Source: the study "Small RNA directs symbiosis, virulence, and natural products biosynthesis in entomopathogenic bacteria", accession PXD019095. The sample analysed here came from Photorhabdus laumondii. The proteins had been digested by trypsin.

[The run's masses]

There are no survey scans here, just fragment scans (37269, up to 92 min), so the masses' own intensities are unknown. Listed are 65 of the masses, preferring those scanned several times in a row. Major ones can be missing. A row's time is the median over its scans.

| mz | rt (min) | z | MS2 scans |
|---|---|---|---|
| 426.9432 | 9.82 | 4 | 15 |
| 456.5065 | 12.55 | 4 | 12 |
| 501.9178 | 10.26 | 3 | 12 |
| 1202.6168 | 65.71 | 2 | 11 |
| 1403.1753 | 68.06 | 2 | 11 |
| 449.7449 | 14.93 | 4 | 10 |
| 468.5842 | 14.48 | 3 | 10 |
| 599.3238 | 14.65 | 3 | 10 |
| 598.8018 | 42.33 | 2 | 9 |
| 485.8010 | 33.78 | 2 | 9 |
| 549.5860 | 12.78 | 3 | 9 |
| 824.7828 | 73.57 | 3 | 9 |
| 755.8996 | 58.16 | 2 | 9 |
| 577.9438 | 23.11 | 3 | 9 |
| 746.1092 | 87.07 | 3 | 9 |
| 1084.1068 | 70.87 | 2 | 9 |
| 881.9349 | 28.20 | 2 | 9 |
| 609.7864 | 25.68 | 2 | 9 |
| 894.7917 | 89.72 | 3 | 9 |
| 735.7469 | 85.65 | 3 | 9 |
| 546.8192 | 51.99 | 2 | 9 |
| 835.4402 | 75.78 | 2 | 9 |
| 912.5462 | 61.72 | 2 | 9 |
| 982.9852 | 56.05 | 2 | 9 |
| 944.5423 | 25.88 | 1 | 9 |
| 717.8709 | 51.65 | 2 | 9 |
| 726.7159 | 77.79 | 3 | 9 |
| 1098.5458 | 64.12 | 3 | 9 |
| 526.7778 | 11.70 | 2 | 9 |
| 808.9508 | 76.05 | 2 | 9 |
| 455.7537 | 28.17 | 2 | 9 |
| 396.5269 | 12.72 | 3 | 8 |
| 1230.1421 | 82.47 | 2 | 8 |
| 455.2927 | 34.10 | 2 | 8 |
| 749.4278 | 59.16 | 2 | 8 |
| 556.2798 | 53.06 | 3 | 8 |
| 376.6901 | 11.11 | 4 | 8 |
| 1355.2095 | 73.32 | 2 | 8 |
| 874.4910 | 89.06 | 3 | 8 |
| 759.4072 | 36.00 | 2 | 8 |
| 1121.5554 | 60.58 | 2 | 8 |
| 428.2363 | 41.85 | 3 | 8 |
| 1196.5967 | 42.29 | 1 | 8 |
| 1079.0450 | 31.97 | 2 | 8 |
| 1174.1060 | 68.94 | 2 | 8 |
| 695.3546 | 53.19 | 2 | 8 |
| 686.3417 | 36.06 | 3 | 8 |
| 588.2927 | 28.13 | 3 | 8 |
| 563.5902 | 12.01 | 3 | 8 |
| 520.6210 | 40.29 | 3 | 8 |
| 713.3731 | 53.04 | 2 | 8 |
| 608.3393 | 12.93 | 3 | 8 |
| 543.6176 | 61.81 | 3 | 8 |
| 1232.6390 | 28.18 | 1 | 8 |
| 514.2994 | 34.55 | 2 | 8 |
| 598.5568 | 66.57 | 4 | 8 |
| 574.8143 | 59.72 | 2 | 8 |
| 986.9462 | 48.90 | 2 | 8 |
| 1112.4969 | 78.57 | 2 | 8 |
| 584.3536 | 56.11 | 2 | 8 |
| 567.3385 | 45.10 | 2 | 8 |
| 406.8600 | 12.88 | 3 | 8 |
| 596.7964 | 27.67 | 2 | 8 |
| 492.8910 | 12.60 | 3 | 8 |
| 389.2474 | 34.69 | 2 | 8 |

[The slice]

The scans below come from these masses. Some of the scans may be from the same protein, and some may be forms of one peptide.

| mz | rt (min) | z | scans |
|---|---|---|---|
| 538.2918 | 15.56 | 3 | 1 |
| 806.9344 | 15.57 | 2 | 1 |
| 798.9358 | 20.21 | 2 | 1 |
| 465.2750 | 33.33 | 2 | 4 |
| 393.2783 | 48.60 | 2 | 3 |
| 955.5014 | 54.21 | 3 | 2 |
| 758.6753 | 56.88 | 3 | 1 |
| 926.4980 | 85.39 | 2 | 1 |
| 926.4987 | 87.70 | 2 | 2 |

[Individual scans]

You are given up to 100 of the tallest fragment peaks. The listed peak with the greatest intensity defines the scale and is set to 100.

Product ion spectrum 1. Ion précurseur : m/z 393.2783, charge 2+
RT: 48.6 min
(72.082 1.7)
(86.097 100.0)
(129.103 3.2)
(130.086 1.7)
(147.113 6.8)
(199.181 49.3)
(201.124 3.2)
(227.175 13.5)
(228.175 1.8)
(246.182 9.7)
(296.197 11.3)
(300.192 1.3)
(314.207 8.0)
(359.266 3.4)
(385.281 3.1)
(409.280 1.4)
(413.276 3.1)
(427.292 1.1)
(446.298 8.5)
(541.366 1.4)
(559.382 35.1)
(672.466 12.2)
ID: LLLSLVK, very strong
Ion assignments:
72.082,imm V
86.097,imm L/I
129.103,y1-H2O
130.086,y1-NH3
147.113,y1
199.181,a2
201.124,internal LS
227.175,b2
228.175,y2-H2O
246.182,y2
296.197,internal LLS-H2O
300.192,internal SLV
314.207,internal LLS
359.266,y3
409.280,b4-H2O
413.276,internal LSLV
427.292,b4
446.298,y4
541.366,y5-H2O
559.382,y5
672.466,y6

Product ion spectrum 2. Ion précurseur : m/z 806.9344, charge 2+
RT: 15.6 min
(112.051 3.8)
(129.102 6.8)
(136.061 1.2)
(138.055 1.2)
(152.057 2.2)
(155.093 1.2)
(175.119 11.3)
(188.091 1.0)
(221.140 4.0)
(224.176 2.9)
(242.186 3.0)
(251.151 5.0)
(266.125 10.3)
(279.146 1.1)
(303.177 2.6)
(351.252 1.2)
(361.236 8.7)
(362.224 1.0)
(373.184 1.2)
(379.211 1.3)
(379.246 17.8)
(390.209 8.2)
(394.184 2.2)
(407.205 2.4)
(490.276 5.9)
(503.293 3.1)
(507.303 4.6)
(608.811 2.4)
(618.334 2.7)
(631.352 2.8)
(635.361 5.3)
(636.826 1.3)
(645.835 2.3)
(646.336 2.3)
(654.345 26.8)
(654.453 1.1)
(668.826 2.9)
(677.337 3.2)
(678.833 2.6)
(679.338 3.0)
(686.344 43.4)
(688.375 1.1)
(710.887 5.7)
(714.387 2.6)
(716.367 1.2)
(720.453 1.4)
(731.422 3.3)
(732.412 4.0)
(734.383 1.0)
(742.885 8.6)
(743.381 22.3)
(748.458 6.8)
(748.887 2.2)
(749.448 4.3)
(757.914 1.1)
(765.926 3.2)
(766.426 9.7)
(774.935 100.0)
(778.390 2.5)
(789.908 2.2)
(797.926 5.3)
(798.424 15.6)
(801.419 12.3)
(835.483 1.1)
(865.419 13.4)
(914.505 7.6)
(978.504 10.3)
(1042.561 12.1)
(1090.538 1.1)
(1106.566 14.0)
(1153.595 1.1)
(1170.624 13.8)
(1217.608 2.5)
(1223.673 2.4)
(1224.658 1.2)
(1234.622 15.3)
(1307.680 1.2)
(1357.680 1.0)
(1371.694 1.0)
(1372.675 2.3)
ID: KLHQQISM(+15.99)QLSQR, very strong
Ion assignments:
175.119,y1
224.176,b2-H2O
242.186,b2
251.151,internal LH
266.125,internal HQ
303.177,y2
351.252,a3
361.236,b3-H2O
373.184,y3-NH3
379.211,internal LHQ
379.246,b3
390.209,y3
394.184,internal HQQ
490.276,b4-NH3
503.293,y4
507.303,b4
608.811,y10-H2O++
618.334,b5-NH3
631.352,y5
635.361,b5
654.345,y11-CH4SO++
677.337,y11-H2O++
686.344,y11++
710.887,y12-CH4SO++
714.387,y6-CH4SO
731.422,b6-NH3
742.885,y12++
774.935,parent-CH4SO++
778.390,y6
797.926,parent-H2O++
798.424,parent-NH3++
801.419,y7-CH4SO
835.483,b7
865.419,y7
914.505,y8-CH4SO
978.504,y8
1042.561,y9-CH4SO
1106.566,y9
1170.624,y10-CH4SO
1234.622,y10
1307.680,y11-CH4SO

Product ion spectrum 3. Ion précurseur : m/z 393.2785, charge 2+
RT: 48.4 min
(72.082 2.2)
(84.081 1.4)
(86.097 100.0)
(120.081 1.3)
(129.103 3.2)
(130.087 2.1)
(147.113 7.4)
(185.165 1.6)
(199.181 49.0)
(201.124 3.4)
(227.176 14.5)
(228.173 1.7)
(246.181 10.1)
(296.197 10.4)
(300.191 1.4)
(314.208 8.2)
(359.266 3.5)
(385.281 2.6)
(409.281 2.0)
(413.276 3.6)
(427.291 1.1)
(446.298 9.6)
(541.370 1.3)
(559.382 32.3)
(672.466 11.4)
Same precursor as scan 1 and at about the same time. The peaks in common include that scan's b2, b4, y1, y2, y3, y4, y5 and y6.
ID: LLLSLVK, very strong
Ion assignments:
72.082,imm V
84.081,imm K-NH3
86.097,imm L/I
129.103,y1-H2O
130.087,y1-NH3
147.113,y1
199.181,a2
201.124,internal LS
227.176,b2
228.173,y2-H2O
246.181,y2
296.197,internal LLS-H2O
300.191,internal SLV
314.208,internal LLS
359.266,y3
409.281,b4-H2O
413.276,internal LSLV
427.291,b4
446.298,y4
541.370,y5-H2O
559.382,y5
672.466,y6

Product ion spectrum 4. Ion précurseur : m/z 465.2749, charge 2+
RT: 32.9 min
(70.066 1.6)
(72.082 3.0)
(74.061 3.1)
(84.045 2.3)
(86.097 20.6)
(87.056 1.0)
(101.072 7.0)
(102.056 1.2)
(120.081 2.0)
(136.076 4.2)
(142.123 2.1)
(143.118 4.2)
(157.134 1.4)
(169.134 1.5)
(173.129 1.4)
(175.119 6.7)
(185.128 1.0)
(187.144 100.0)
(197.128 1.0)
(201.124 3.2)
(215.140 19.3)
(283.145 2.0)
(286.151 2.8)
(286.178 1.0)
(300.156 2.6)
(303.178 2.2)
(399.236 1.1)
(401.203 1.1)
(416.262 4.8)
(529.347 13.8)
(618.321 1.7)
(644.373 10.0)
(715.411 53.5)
ID: TIADIIQR, very strong
Ion assignments:
74.061,a1
84.045,imm Q-NH3
86.097,imm L/I
101.072,imm Q
157.134,internal IA-CO
175.119,y1
185.128,internal IA
187.144,a2
197.128,b2-H2O
215.140,b2
286.151,y2-NH3
286.178,b3
300.156,internal IAD
303.178,y2
399.236,y3-NH3
401.203,b4
416.262,y3
529.347,y4
644.373,y5
715.411,y6

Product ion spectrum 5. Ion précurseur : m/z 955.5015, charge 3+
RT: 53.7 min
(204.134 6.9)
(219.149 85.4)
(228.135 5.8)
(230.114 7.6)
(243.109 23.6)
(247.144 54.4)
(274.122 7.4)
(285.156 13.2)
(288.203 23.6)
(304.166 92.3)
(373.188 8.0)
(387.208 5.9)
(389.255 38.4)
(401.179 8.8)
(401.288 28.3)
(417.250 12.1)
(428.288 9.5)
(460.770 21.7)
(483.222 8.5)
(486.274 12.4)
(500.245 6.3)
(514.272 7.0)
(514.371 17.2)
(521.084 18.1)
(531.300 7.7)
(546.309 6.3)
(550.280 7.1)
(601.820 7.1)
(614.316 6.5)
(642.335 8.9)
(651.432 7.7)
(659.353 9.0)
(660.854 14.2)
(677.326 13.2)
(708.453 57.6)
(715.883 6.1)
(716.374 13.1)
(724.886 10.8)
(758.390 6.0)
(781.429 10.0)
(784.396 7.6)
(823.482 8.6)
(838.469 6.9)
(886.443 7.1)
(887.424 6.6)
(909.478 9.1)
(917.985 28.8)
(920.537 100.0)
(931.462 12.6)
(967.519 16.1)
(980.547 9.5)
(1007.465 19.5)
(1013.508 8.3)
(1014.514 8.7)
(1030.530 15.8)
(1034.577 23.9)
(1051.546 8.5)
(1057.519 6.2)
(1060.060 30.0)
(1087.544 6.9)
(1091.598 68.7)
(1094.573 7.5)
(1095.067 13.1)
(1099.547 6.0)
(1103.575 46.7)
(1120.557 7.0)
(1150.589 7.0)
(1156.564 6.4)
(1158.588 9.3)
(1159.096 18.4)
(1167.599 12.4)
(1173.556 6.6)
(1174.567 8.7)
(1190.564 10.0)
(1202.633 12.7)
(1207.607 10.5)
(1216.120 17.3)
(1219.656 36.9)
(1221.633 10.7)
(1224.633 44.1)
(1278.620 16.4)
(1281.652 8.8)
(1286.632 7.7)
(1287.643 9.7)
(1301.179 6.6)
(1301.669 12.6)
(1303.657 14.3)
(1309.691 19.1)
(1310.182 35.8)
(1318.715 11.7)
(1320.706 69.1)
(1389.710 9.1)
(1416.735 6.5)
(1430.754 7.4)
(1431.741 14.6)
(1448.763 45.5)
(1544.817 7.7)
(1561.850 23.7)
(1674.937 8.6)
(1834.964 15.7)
ID: FVGINQSGQVC(+57.02)LLQTQGNPN(+0.98)GHIILR, very strong
Ion assignments:
219.149,a2
228.135,internal IN
230.114,internal QT
243.109,internal NQ
247.144,b2
274.122,internal C(+57.02)L
285.156,internal GIN
288.203,y2
304.166,b3
373.188,internal VC(+57.02)L
387.208,internal C(+57.02)LL
389.255,a4
401.179,internal QSGQ
401.288,y3
417.250,b4
460.770,y8++
486.274,internal VC(+57.02)LL
514.272,b5-NH3
514.371,y4
546.309,y10++
601.820,y11-NH3++
651.432,y5
659.353,b6
660.854,y12++
708.453,y6
715.883,y13-H2O++
716.374,y13-NH3++
724.886,y13++
781.429,y14++
823.482,y7
909.478,y16-NH3++
917.985,y16++
920.537,y8
931.462,b9
967.519,y17++
1013.508,b10-NH3
1014.514,b10-NH3 isotope
1030.530,b10
1034.577,y9
1051.546,y19-NH3++
1060.060,y19++
1091.598,y10
1094.573,y20-H2O++
1095.067,y20-NH3++
1103.575,y20++
1159.096,y21-NH3++
1167.599,y21++
1190.564,b11
1202.633,y11-NH3
1216.120,y22-NH3++
1219.656,y11
1224.633,y22++
1286.632,b12-NH3
1287.643,b12-NH3 isotope
1301.179,y24-NH3++
1301.669,y24-NH3++ isotope
1303.657,b12
1309.691,y24++
1310.182,y24++ isotope
1320.706,y12
1416.735,b13
1430.754,y13-H2O
1431.741,y13-NH3
1448.763,y13
1561.850,y14
1674.937,y15
1834.964,y16

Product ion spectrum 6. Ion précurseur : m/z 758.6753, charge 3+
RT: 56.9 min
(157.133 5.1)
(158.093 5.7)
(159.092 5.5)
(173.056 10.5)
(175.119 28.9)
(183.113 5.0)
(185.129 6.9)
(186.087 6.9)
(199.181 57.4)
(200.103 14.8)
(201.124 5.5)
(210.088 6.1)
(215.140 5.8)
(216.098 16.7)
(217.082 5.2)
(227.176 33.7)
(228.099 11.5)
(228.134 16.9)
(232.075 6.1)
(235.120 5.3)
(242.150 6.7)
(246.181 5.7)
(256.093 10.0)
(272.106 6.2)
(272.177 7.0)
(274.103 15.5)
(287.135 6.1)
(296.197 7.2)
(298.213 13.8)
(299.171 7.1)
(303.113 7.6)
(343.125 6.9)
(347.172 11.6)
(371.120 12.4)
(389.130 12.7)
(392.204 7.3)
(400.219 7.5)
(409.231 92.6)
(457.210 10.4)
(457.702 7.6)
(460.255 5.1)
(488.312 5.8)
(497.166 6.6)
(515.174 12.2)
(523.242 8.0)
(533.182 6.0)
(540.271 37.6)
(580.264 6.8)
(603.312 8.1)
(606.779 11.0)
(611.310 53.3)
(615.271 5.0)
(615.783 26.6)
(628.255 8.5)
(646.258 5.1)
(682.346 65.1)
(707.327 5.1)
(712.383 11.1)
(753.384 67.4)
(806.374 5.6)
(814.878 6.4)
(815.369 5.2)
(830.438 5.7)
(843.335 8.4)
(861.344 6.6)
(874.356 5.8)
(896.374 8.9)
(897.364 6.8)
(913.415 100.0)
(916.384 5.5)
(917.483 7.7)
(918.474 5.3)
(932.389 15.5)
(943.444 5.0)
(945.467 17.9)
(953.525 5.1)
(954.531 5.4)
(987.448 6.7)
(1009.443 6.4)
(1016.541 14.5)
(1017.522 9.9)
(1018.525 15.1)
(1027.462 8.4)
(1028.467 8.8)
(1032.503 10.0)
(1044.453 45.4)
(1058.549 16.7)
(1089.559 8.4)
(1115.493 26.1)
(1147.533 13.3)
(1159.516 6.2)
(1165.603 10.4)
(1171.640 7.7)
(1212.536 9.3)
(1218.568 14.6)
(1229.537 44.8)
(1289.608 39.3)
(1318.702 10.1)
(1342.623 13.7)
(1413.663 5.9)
ID: N(+0.98)GTDGSLNTAINAMC(+57.02)AAAMPHR, very strong
Ion assignments:
157.133,internal AI-CO
158.093,y1-NH3
173.056,b2
175.119,y1
183.113,internal SL-H2O
185.129,internal AI
186.087,internal NA
201.124,internal SL
216.098,internal NT
217.082,internal TD
228.134,internal LN
232.075,internal C(+57.02)A
235.120,internal PH
256.093,b3-H2O
274.103,b3
287.135,internal NTA
299.171,internal AIN
303.113,internal C(+57.02)AA
371.120,b4-H2O
389.130,b4
392.204,y3-NH3
400.219,internal LNTA
409.231,y3
457.210,y8++
515.174,b6-H2O
523.242,y4-NH3
533.182,b6
540.271,y4
611.310,y5
615.271,y11++
628.255,b7-H2O
682.346,y6
707.327,y13++
753.384,y7
814.878,y15++
815.369,y15++ isotope
913.415,y8
932.389,b10
943.444,y18++
1027.462,b11-H2O
1028.467,b11-H2O isotope
1044.453,y9
1115.493,y10
1159.516,b12
1229.537,y11
1342.623,y12
1413.663,y13

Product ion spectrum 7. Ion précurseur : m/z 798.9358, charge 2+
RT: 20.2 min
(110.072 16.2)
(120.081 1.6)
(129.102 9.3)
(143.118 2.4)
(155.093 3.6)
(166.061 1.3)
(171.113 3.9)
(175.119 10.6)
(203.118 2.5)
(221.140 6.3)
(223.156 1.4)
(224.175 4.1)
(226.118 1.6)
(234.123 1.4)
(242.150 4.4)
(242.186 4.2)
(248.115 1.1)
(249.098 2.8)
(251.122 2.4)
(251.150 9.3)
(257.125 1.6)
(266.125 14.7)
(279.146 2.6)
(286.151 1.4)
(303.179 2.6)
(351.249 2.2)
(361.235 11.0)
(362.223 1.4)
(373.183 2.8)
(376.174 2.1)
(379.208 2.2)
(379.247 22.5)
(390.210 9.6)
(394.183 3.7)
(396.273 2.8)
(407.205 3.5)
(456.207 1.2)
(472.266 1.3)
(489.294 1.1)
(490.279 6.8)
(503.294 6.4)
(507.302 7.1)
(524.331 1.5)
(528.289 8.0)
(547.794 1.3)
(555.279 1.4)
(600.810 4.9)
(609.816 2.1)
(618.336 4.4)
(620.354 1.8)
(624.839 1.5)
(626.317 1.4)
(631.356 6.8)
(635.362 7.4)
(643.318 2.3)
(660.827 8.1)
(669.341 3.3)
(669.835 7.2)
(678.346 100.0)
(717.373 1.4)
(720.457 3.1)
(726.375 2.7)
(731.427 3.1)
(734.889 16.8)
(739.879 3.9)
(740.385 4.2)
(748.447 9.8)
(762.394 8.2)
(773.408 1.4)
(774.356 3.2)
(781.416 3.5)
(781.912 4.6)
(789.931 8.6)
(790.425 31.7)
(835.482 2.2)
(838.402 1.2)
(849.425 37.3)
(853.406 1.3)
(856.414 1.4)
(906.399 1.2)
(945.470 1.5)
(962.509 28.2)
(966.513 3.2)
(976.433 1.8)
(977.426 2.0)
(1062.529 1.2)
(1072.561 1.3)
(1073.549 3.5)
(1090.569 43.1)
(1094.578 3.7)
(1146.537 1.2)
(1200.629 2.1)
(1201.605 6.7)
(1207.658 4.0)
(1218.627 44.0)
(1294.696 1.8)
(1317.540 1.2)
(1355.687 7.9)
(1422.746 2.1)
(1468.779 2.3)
Against scan 2, the neutral mass is about 16.00 Da lighter. The peaks in common include scan 2's b4, b5, b7, y1, y2, y3, y4 and y5. Moved by the same mass: that scan's y6 to 762.394, y7 to 849.425, y8 to 962.509, y9 to 1090.569, y10 to 1218.627.
ID: KLHQQISMQLSQR, very strong
Ion assignments:
110.072,imm H
175.119,y1
223.156,internal LH-CO
224.175,b2-H2O
242.150,internal QI
242.186,b2
251.150,internal LH
257.125,internal QQ
266.125,internal HQ
286.151,y2-NH3
303.179,y2
351.249,a3
361.235,b3-H2O
362.223,b3-NH3
373.183,y3-NH3
379.208,internal LHQ
379.247,b3
390.210,y3
394.183,internal HQQ
489.294,b4-H2O
490.279,b4-NH3
503.294,y4
507.302,b4
547.794,b9++
600.810,y10-H2O++
609.816,y10++
618.336,b5-NH3
631.356,y5
635.362,b5
669.341,y11-H2O++
669.835,y11-NH3++
678.346,y11++
720.457,a6
726.375,y12-NH3++
731.427,b6-NH3
734.889,y12++
748.447,b6
762.394,y6
789.931,parent-H2O++
790.425,parent-NH3++
835.482,b7
849.425,y7
962.509,y8
966.513,b8
1072.561,y9-H2O
1073.549,y9-NH3
1090.569,y9
1094.578,b9
1201.605,y10-NH3
1207.658,b10
1218.627,y10
1294.696,b11
1355.687,y11
1422.746,b12
1468.779,y12

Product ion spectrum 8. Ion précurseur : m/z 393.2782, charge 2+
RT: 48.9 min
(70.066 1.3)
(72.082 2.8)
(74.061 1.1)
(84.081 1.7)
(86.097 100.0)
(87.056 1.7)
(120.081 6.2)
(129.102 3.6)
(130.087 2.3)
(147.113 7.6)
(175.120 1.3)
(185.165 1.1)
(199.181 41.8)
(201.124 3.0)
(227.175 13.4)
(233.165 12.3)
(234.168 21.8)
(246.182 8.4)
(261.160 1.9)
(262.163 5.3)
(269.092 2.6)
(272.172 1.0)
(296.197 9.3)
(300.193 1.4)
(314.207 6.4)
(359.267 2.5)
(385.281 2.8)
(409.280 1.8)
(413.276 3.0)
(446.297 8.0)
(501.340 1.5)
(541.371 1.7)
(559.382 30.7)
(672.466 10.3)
The same precursor as scan 1 and at about the same time. Recurring here: that scan's b2, y1, y2, y3, y4, y5 and y6.
ID: LLLSLVK, very strong
Ion assignments:
72.082,imm V
84.081,imm K-NH3
86.097,imm L/I
129.102,y1-H2O
130.087,y1-NH3
147.113,y1
199.181,a2
201.124,internal LS
227.175,b2
246.182,y2
296.197,internal LLS-H2O
300.193,internal SLV
314.207,internal LLS
359.267,y3
409.280,b4-H2O
413.276,internal LSLV
446.297,y4
541.371,y5-H2O
559.382,y5
672.466,y6

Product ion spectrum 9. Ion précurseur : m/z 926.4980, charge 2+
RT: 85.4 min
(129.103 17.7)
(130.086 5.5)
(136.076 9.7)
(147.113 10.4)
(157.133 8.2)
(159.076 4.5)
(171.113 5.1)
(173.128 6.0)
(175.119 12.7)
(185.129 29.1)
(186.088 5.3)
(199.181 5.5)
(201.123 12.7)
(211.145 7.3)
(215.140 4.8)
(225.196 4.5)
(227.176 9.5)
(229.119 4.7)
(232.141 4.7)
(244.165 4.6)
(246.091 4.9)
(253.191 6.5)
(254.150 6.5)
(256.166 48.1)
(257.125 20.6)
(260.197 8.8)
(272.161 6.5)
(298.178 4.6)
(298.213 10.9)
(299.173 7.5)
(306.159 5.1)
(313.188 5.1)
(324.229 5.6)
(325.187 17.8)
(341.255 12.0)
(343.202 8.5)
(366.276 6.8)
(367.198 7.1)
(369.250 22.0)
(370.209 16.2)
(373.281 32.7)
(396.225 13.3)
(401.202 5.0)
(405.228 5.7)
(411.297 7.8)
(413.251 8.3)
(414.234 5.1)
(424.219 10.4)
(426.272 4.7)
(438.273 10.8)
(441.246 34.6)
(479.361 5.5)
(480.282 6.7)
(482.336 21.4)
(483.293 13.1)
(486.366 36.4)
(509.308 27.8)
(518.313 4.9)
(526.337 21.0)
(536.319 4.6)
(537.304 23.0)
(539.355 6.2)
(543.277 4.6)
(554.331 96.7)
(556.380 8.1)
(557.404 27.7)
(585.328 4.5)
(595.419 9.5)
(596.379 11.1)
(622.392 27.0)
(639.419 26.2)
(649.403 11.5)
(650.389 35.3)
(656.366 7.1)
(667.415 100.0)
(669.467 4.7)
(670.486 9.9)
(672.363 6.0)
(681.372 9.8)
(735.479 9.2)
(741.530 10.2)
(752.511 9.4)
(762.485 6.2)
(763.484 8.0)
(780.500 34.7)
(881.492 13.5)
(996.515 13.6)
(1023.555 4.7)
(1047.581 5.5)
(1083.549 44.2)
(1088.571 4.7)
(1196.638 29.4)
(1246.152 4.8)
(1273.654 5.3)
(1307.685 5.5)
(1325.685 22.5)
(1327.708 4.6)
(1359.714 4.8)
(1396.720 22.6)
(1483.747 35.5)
ID: LAALSAELSDSLYIVMR, very strong
Ion assignments:
136.076,imm Y
157.133,a2
175.119,y1
185.129,b2
254.150,internal ALS-H2O
256.166,b3
272.161,internal ALS
306.159,y2
341.255,a4
343.202,internal AALS
369.250,b4
401.202,internal LSAE
405.228,y3
438.273,b5-H2O
509.308,b6-H2O
518.313,y4
656.366,b7
681.372,y5
881.492,y7
996.515,y8
1083.549,y9
1196.638,y10
1325.685,y11
1396.720,y12
1483.747,y13

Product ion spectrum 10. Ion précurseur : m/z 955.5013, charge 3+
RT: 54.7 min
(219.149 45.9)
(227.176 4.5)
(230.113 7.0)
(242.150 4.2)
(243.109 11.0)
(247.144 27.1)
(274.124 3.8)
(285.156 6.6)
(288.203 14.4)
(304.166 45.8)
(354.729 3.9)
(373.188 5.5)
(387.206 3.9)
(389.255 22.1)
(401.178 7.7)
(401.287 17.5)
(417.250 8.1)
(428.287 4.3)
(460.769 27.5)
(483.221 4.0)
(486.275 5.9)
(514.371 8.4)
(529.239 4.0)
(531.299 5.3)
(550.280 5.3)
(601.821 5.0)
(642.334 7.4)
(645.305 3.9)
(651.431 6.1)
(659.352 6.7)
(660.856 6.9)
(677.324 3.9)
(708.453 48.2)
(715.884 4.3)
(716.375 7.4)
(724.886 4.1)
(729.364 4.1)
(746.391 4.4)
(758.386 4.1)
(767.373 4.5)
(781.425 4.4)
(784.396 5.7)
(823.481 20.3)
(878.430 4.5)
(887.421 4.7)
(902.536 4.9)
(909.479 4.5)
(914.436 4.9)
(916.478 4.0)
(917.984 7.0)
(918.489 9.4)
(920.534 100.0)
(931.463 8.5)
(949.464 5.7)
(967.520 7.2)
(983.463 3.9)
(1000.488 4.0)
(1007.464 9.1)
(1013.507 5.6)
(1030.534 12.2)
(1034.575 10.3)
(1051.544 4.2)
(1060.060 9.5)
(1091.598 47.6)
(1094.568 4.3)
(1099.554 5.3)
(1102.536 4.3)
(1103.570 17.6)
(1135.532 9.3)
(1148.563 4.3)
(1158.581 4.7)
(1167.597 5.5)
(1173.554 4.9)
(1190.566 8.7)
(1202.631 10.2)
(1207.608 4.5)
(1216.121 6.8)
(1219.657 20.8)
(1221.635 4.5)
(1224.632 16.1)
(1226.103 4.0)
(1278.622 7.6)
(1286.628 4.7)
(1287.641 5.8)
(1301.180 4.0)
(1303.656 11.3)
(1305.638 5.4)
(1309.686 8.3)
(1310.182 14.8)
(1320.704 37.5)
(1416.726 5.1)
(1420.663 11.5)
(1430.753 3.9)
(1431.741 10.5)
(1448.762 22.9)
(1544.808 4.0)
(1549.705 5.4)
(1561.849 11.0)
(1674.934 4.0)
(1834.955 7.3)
The same precursor as scan 5. The peaks in common include scan 5's y16, y16++, y17++, y19++, y20++, y21++, y22++ and y24++.
ID: FVGINQSGQVC(+57.02)LLQTQGNPN(+0.98)GHIILR, very strong
Ion assignments:
219.149,a2
227.176,internal LL
230.113,internal QT
242.150,internal LQ
243.109,internal NQ
247.144,b2
274.124,internal C(+57.02)L
285.156,internal GIN
288.203,y2
304.166,b3
354.729,y6++
373.188,internal VC(+57.02)L
387.206,internal C(+57.02)LL
389.255,a4
401.178,internal QSGQ
401.287,y3
417.250,b4
460.769,y8++
486.275,internal VC(+57.02)LL
514.371,y4
601.821,y11-NH3++
651.431,y5
659.352,b6
660.856,y12++
708.453,y6
715.884,y13-H2O++
716.375,y13-NH3++
724.886,y13++
729.364,b7-NH3
746.391,b7
781.425,y14++
823.481,y7
909.479,y16-NH3++
914.436,b9-NH3
917.984,y16++
918.489,y16++ isotope
920.534,y8
931.463,b9
967.520,y17++
1013.507,b10-NH3
1030.534,b10
1034.575,y9
1051.544,y19-NH3++
1060.060,y19++
1091.598,y10
1094.568,y20-H2O++
1103.570,y20++
1167.597,y21++
1190.566,b11
1202.631,y11-NH3
1216.121,y22-NH3++
1219.657,y11
1224.632,y22++
1286.628,b12-NH3
1287.641,b12-NH3 isotope
1303.656,b12
1309.686,y24++
1310.182,y24++ isotope
1320.704,y12
1416.726,b13
1430.753,y13-H2O
1431.741,y13-NH3
1448.762,y13
1561.849,y14
1674.934,y15
1834.955,y16

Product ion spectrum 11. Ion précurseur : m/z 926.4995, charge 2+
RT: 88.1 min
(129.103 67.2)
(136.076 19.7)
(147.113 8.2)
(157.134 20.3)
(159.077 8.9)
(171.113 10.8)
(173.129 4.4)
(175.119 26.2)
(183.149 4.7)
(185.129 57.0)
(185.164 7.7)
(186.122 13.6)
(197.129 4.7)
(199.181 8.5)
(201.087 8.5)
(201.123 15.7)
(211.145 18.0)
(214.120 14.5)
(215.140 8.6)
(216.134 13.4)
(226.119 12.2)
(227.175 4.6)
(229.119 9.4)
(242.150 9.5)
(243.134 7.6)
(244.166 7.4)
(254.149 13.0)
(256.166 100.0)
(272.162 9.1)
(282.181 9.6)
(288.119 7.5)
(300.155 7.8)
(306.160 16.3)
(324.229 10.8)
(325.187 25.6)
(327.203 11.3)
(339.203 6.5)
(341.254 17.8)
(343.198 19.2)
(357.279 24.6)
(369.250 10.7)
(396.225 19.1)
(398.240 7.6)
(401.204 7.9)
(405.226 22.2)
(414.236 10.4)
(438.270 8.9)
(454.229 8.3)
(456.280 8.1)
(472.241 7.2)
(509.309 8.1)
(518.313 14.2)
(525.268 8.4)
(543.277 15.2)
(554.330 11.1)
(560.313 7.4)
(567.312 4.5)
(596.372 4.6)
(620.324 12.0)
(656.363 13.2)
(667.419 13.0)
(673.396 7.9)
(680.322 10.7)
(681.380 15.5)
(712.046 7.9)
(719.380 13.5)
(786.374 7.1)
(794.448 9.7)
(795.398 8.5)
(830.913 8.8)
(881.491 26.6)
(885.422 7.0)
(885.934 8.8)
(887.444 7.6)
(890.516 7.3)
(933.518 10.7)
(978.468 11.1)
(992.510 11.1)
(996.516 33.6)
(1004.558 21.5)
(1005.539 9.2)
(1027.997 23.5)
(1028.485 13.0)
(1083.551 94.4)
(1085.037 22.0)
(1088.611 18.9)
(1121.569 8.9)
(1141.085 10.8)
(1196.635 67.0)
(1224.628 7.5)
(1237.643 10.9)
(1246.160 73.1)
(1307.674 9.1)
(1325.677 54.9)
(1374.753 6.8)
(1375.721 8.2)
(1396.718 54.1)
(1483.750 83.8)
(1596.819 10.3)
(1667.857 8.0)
The same precursor as scan 9, but 3 min later. Shared peaks include scan 9's y5, y7, y8, y9, y10, y11, y12 and y13.
ID: LAALSAELSDSLYIVMR, very strong
Ion assignments:
136.076,imm Y
157.134,a2
159.077,internal SA
173.129,internal LS-CO
175.119,y1
185.129,b2
201.087,internal AE
201.123,internal LS
215.140,internal EL-CO
243.134,internal EL
254.149,internal ALS-H2O
256.166,b3
272.162,internal ALS
288.119,internal SAE
306.160,y2
341.254,a4
343.198,internal AALS
369.250,b4
401.204,internal LSAE
405.226,y3
438.270,b5-H2O
456.280,b5
509.309,b6-H2O
518.313,y4
656.363,b7
681.380,y5
881.491,y7
996.516,y8
1083.551,y9
1196.635,y10
1307.674,y11-H2O
1325.677,y11
1396.718,y12
1483.750,y13
1596.819,y14
1667.857,y15

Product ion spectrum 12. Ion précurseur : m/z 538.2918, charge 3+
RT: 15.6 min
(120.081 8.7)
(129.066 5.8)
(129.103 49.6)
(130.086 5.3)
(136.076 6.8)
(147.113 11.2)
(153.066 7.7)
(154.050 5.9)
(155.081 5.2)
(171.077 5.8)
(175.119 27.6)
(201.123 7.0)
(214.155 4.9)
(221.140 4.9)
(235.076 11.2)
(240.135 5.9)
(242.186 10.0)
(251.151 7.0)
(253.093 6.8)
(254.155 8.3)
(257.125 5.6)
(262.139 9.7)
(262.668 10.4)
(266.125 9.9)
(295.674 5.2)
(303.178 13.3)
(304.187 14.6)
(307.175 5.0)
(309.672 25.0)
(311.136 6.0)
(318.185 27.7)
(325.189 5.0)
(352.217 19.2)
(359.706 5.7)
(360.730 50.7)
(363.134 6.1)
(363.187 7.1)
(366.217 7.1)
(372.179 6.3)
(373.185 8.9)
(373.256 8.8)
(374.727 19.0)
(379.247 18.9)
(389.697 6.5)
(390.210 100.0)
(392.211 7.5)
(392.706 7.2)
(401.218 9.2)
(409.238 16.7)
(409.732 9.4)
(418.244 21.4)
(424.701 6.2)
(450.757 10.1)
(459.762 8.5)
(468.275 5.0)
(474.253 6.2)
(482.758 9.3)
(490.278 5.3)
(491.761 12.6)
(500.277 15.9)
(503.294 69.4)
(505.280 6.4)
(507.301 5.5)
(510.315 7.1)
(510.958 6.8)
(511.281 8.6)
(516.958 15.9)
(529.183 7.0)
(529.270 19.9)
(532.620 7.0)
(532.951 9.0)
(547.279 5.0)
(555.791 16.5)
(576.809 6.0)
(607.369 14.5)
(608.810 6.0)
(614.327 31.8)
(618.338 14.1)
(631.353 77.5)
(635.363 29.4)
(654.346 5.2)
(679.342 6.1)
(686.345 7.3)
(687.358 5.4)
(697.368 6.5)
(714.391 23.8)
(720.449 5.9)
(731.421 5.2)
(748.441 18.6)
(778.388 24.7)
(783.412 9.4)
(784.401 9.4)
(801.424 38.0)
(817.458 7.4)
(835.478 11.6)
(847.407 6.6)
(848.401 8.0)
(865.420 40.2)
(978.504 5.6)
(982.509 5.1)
The same neutral mass as scan 2, in a different charge state and at about the same time. The peaks in common include scan 2's y2, y3, y4, y5, y6, y7, y8 and y11++.
ID: KLHQQISM(+15.99)QLSQR, very strong
Ion assignments:
175.119,y1
201.123,internal IS
235.076,internal SM(+15.99)
242.186,b2
251.151,internal LH
254.155,b4++
257.125,internal QQ
266.125,internal HQ
303.178,y2
307.175,y5-H2O++
309.672,b5-NH3++
318.185,b5++
363.134,internal SM(+15.99)Q
366.217,b6-NH3++
373.185,y3-NH3
374.727,b6++
379.247,b3
389.697,y6++
390.210,y3
409.238,b7-H2O++
409.732,b7-NH3++
418.244,b7++
424.701,y7-NH3++
482.758,b8-H2O++
490.278,b4-NH3
491.761,b8++
503.294,y4
507.301,b4
516.958,parent-CH4SO+++
532.620,parent-NH3+++
532.951,parent-NH3+++ isotope
547.279,b9-NH3++
555.791,b9++
607.369,a5
608.810,y10-H2O++
614.327,y5-NH3
618.338,b5-NH3
631.353,y5
635.363,b5
654.346,y11-CH4SO++
686.345,y11++
714.391,y6-CH4SO
720.449,a6
731.421,b6-NH3
748.441,b6
778.388,y6
801.424,y7-CH4SO
835.478,b7
847.407,y7-H2O
848.401,y7-NH3
865.420,y7
978.504,y8
982.509,b8

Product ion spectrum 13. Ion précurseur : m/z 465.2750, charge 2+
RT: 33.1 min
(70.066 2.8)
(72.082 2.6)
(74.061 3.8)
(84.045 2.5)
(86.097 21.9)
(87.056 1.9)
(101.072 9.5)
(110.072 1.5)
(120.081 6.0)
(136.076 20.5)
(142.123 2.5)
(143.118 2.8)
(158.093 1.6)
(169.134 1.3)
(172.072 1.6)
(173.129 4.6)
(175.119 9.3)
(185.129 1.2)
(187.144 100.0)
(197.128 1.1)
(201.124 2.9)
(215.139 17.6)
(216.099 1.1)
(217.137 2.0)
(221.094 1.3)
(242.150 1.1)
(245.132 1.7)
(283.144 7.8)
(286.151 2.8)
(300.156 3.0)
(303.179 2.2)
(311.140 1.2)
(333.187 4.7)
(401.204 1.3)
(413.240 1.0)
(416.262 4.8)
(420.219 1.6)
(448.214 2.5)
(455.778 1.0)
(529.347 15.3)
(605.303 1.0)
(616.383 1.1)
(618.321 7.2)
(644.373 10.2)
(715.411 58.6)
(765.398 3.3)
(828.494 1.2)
Same precursor as scan 4 and at about the same time. Recurring here: that scan's b2, b4, y1, y2, y3, y4, y5 and y6.
ID: TIADIIQR, very strong
Ion assignments:
74.061,a1
84.045,imm Q-NH3
86.097,imm L/I
101.072,imm Q
158.093,y1-NH3
175.119,y1
185.129,internal IA
187.144,a2
197.128,b2-H2O
215.139,b2
242.150,internal IQ
286.151,y2-NH3
300.156,internal IAD
303.179,y2
401.204,b4
413.240,internal IADI
416.262,y3
529.347,y4
644.373,y5
715.411,y6
828.494,y7

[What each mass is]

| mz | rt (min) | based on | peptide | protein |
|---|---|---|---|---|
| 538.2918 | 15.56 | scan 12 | KLHQQISM(+15.99)QLSQR | Phospho-2-dehydro-3-deoxyheptonate aldolase (A0A6L9JTS9) |
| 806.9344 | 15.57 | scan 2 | KLHQQISM(+15.99)QLSQR | Phospho-2-dehydro-3-deoxyheptonate aldolase (A0A6L9JTS9) |
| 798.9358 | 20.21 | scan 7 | KLHQQISMQLSQR | Phospho-2-dehydro-3-deoxyheptonate aldolase (A0A6L9JTS9) |
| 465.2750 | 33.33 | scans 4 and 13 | TIADIIQR | Phospho-2-dehydro-3-deoxyheptonate aldolase (A0A6L9JTS9) |
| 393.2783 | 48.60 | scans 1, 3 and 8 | LLLSLVK | Phospho-2-dehydro-3-deoxyheptonate aldolase (A0A6L9JTS9) |
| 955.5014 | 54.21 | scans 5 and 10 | FVGINQSGQVC(+57.02)LLQTQGNPN(+0.98)GHIILR | Phospho-2-dehydro-3-deoxyheptonate aldolase (A0A6L9JTS9) |
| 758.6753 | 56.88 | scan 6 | N(+0.98)GTDGSLNTAINAMC(+57.02)AAAMPHR | Phospho-2-dehydro-3-deoxyheptonate aldolase (A0A6L9JTS9) |
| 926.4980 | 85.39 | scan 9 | LAALSAELSDSLYIVMR | Phospho-2-dehydro-3-deoxyheptonate aldolase (A0A6L9JTS9) |
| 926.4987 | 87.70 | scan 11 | LAALSAELSDSLYIVMR | Phospho-2-dehydro-3-deoxyheptonate aldolase (A0A6L9JTS9) |

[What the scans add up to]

- Scans 1, 2, 3, 4, 5, 6, 7, 8, 9, 10, 11, 12 and 13: 6 peptides of Phospho-2-dehydro-3-deoxyheptonate aldolase (GPY51_15395, A0A6L9JTS9). These scans cover residues 43-50, 77-93, 130-136, 188-235 and 342-354 of its 362 residues.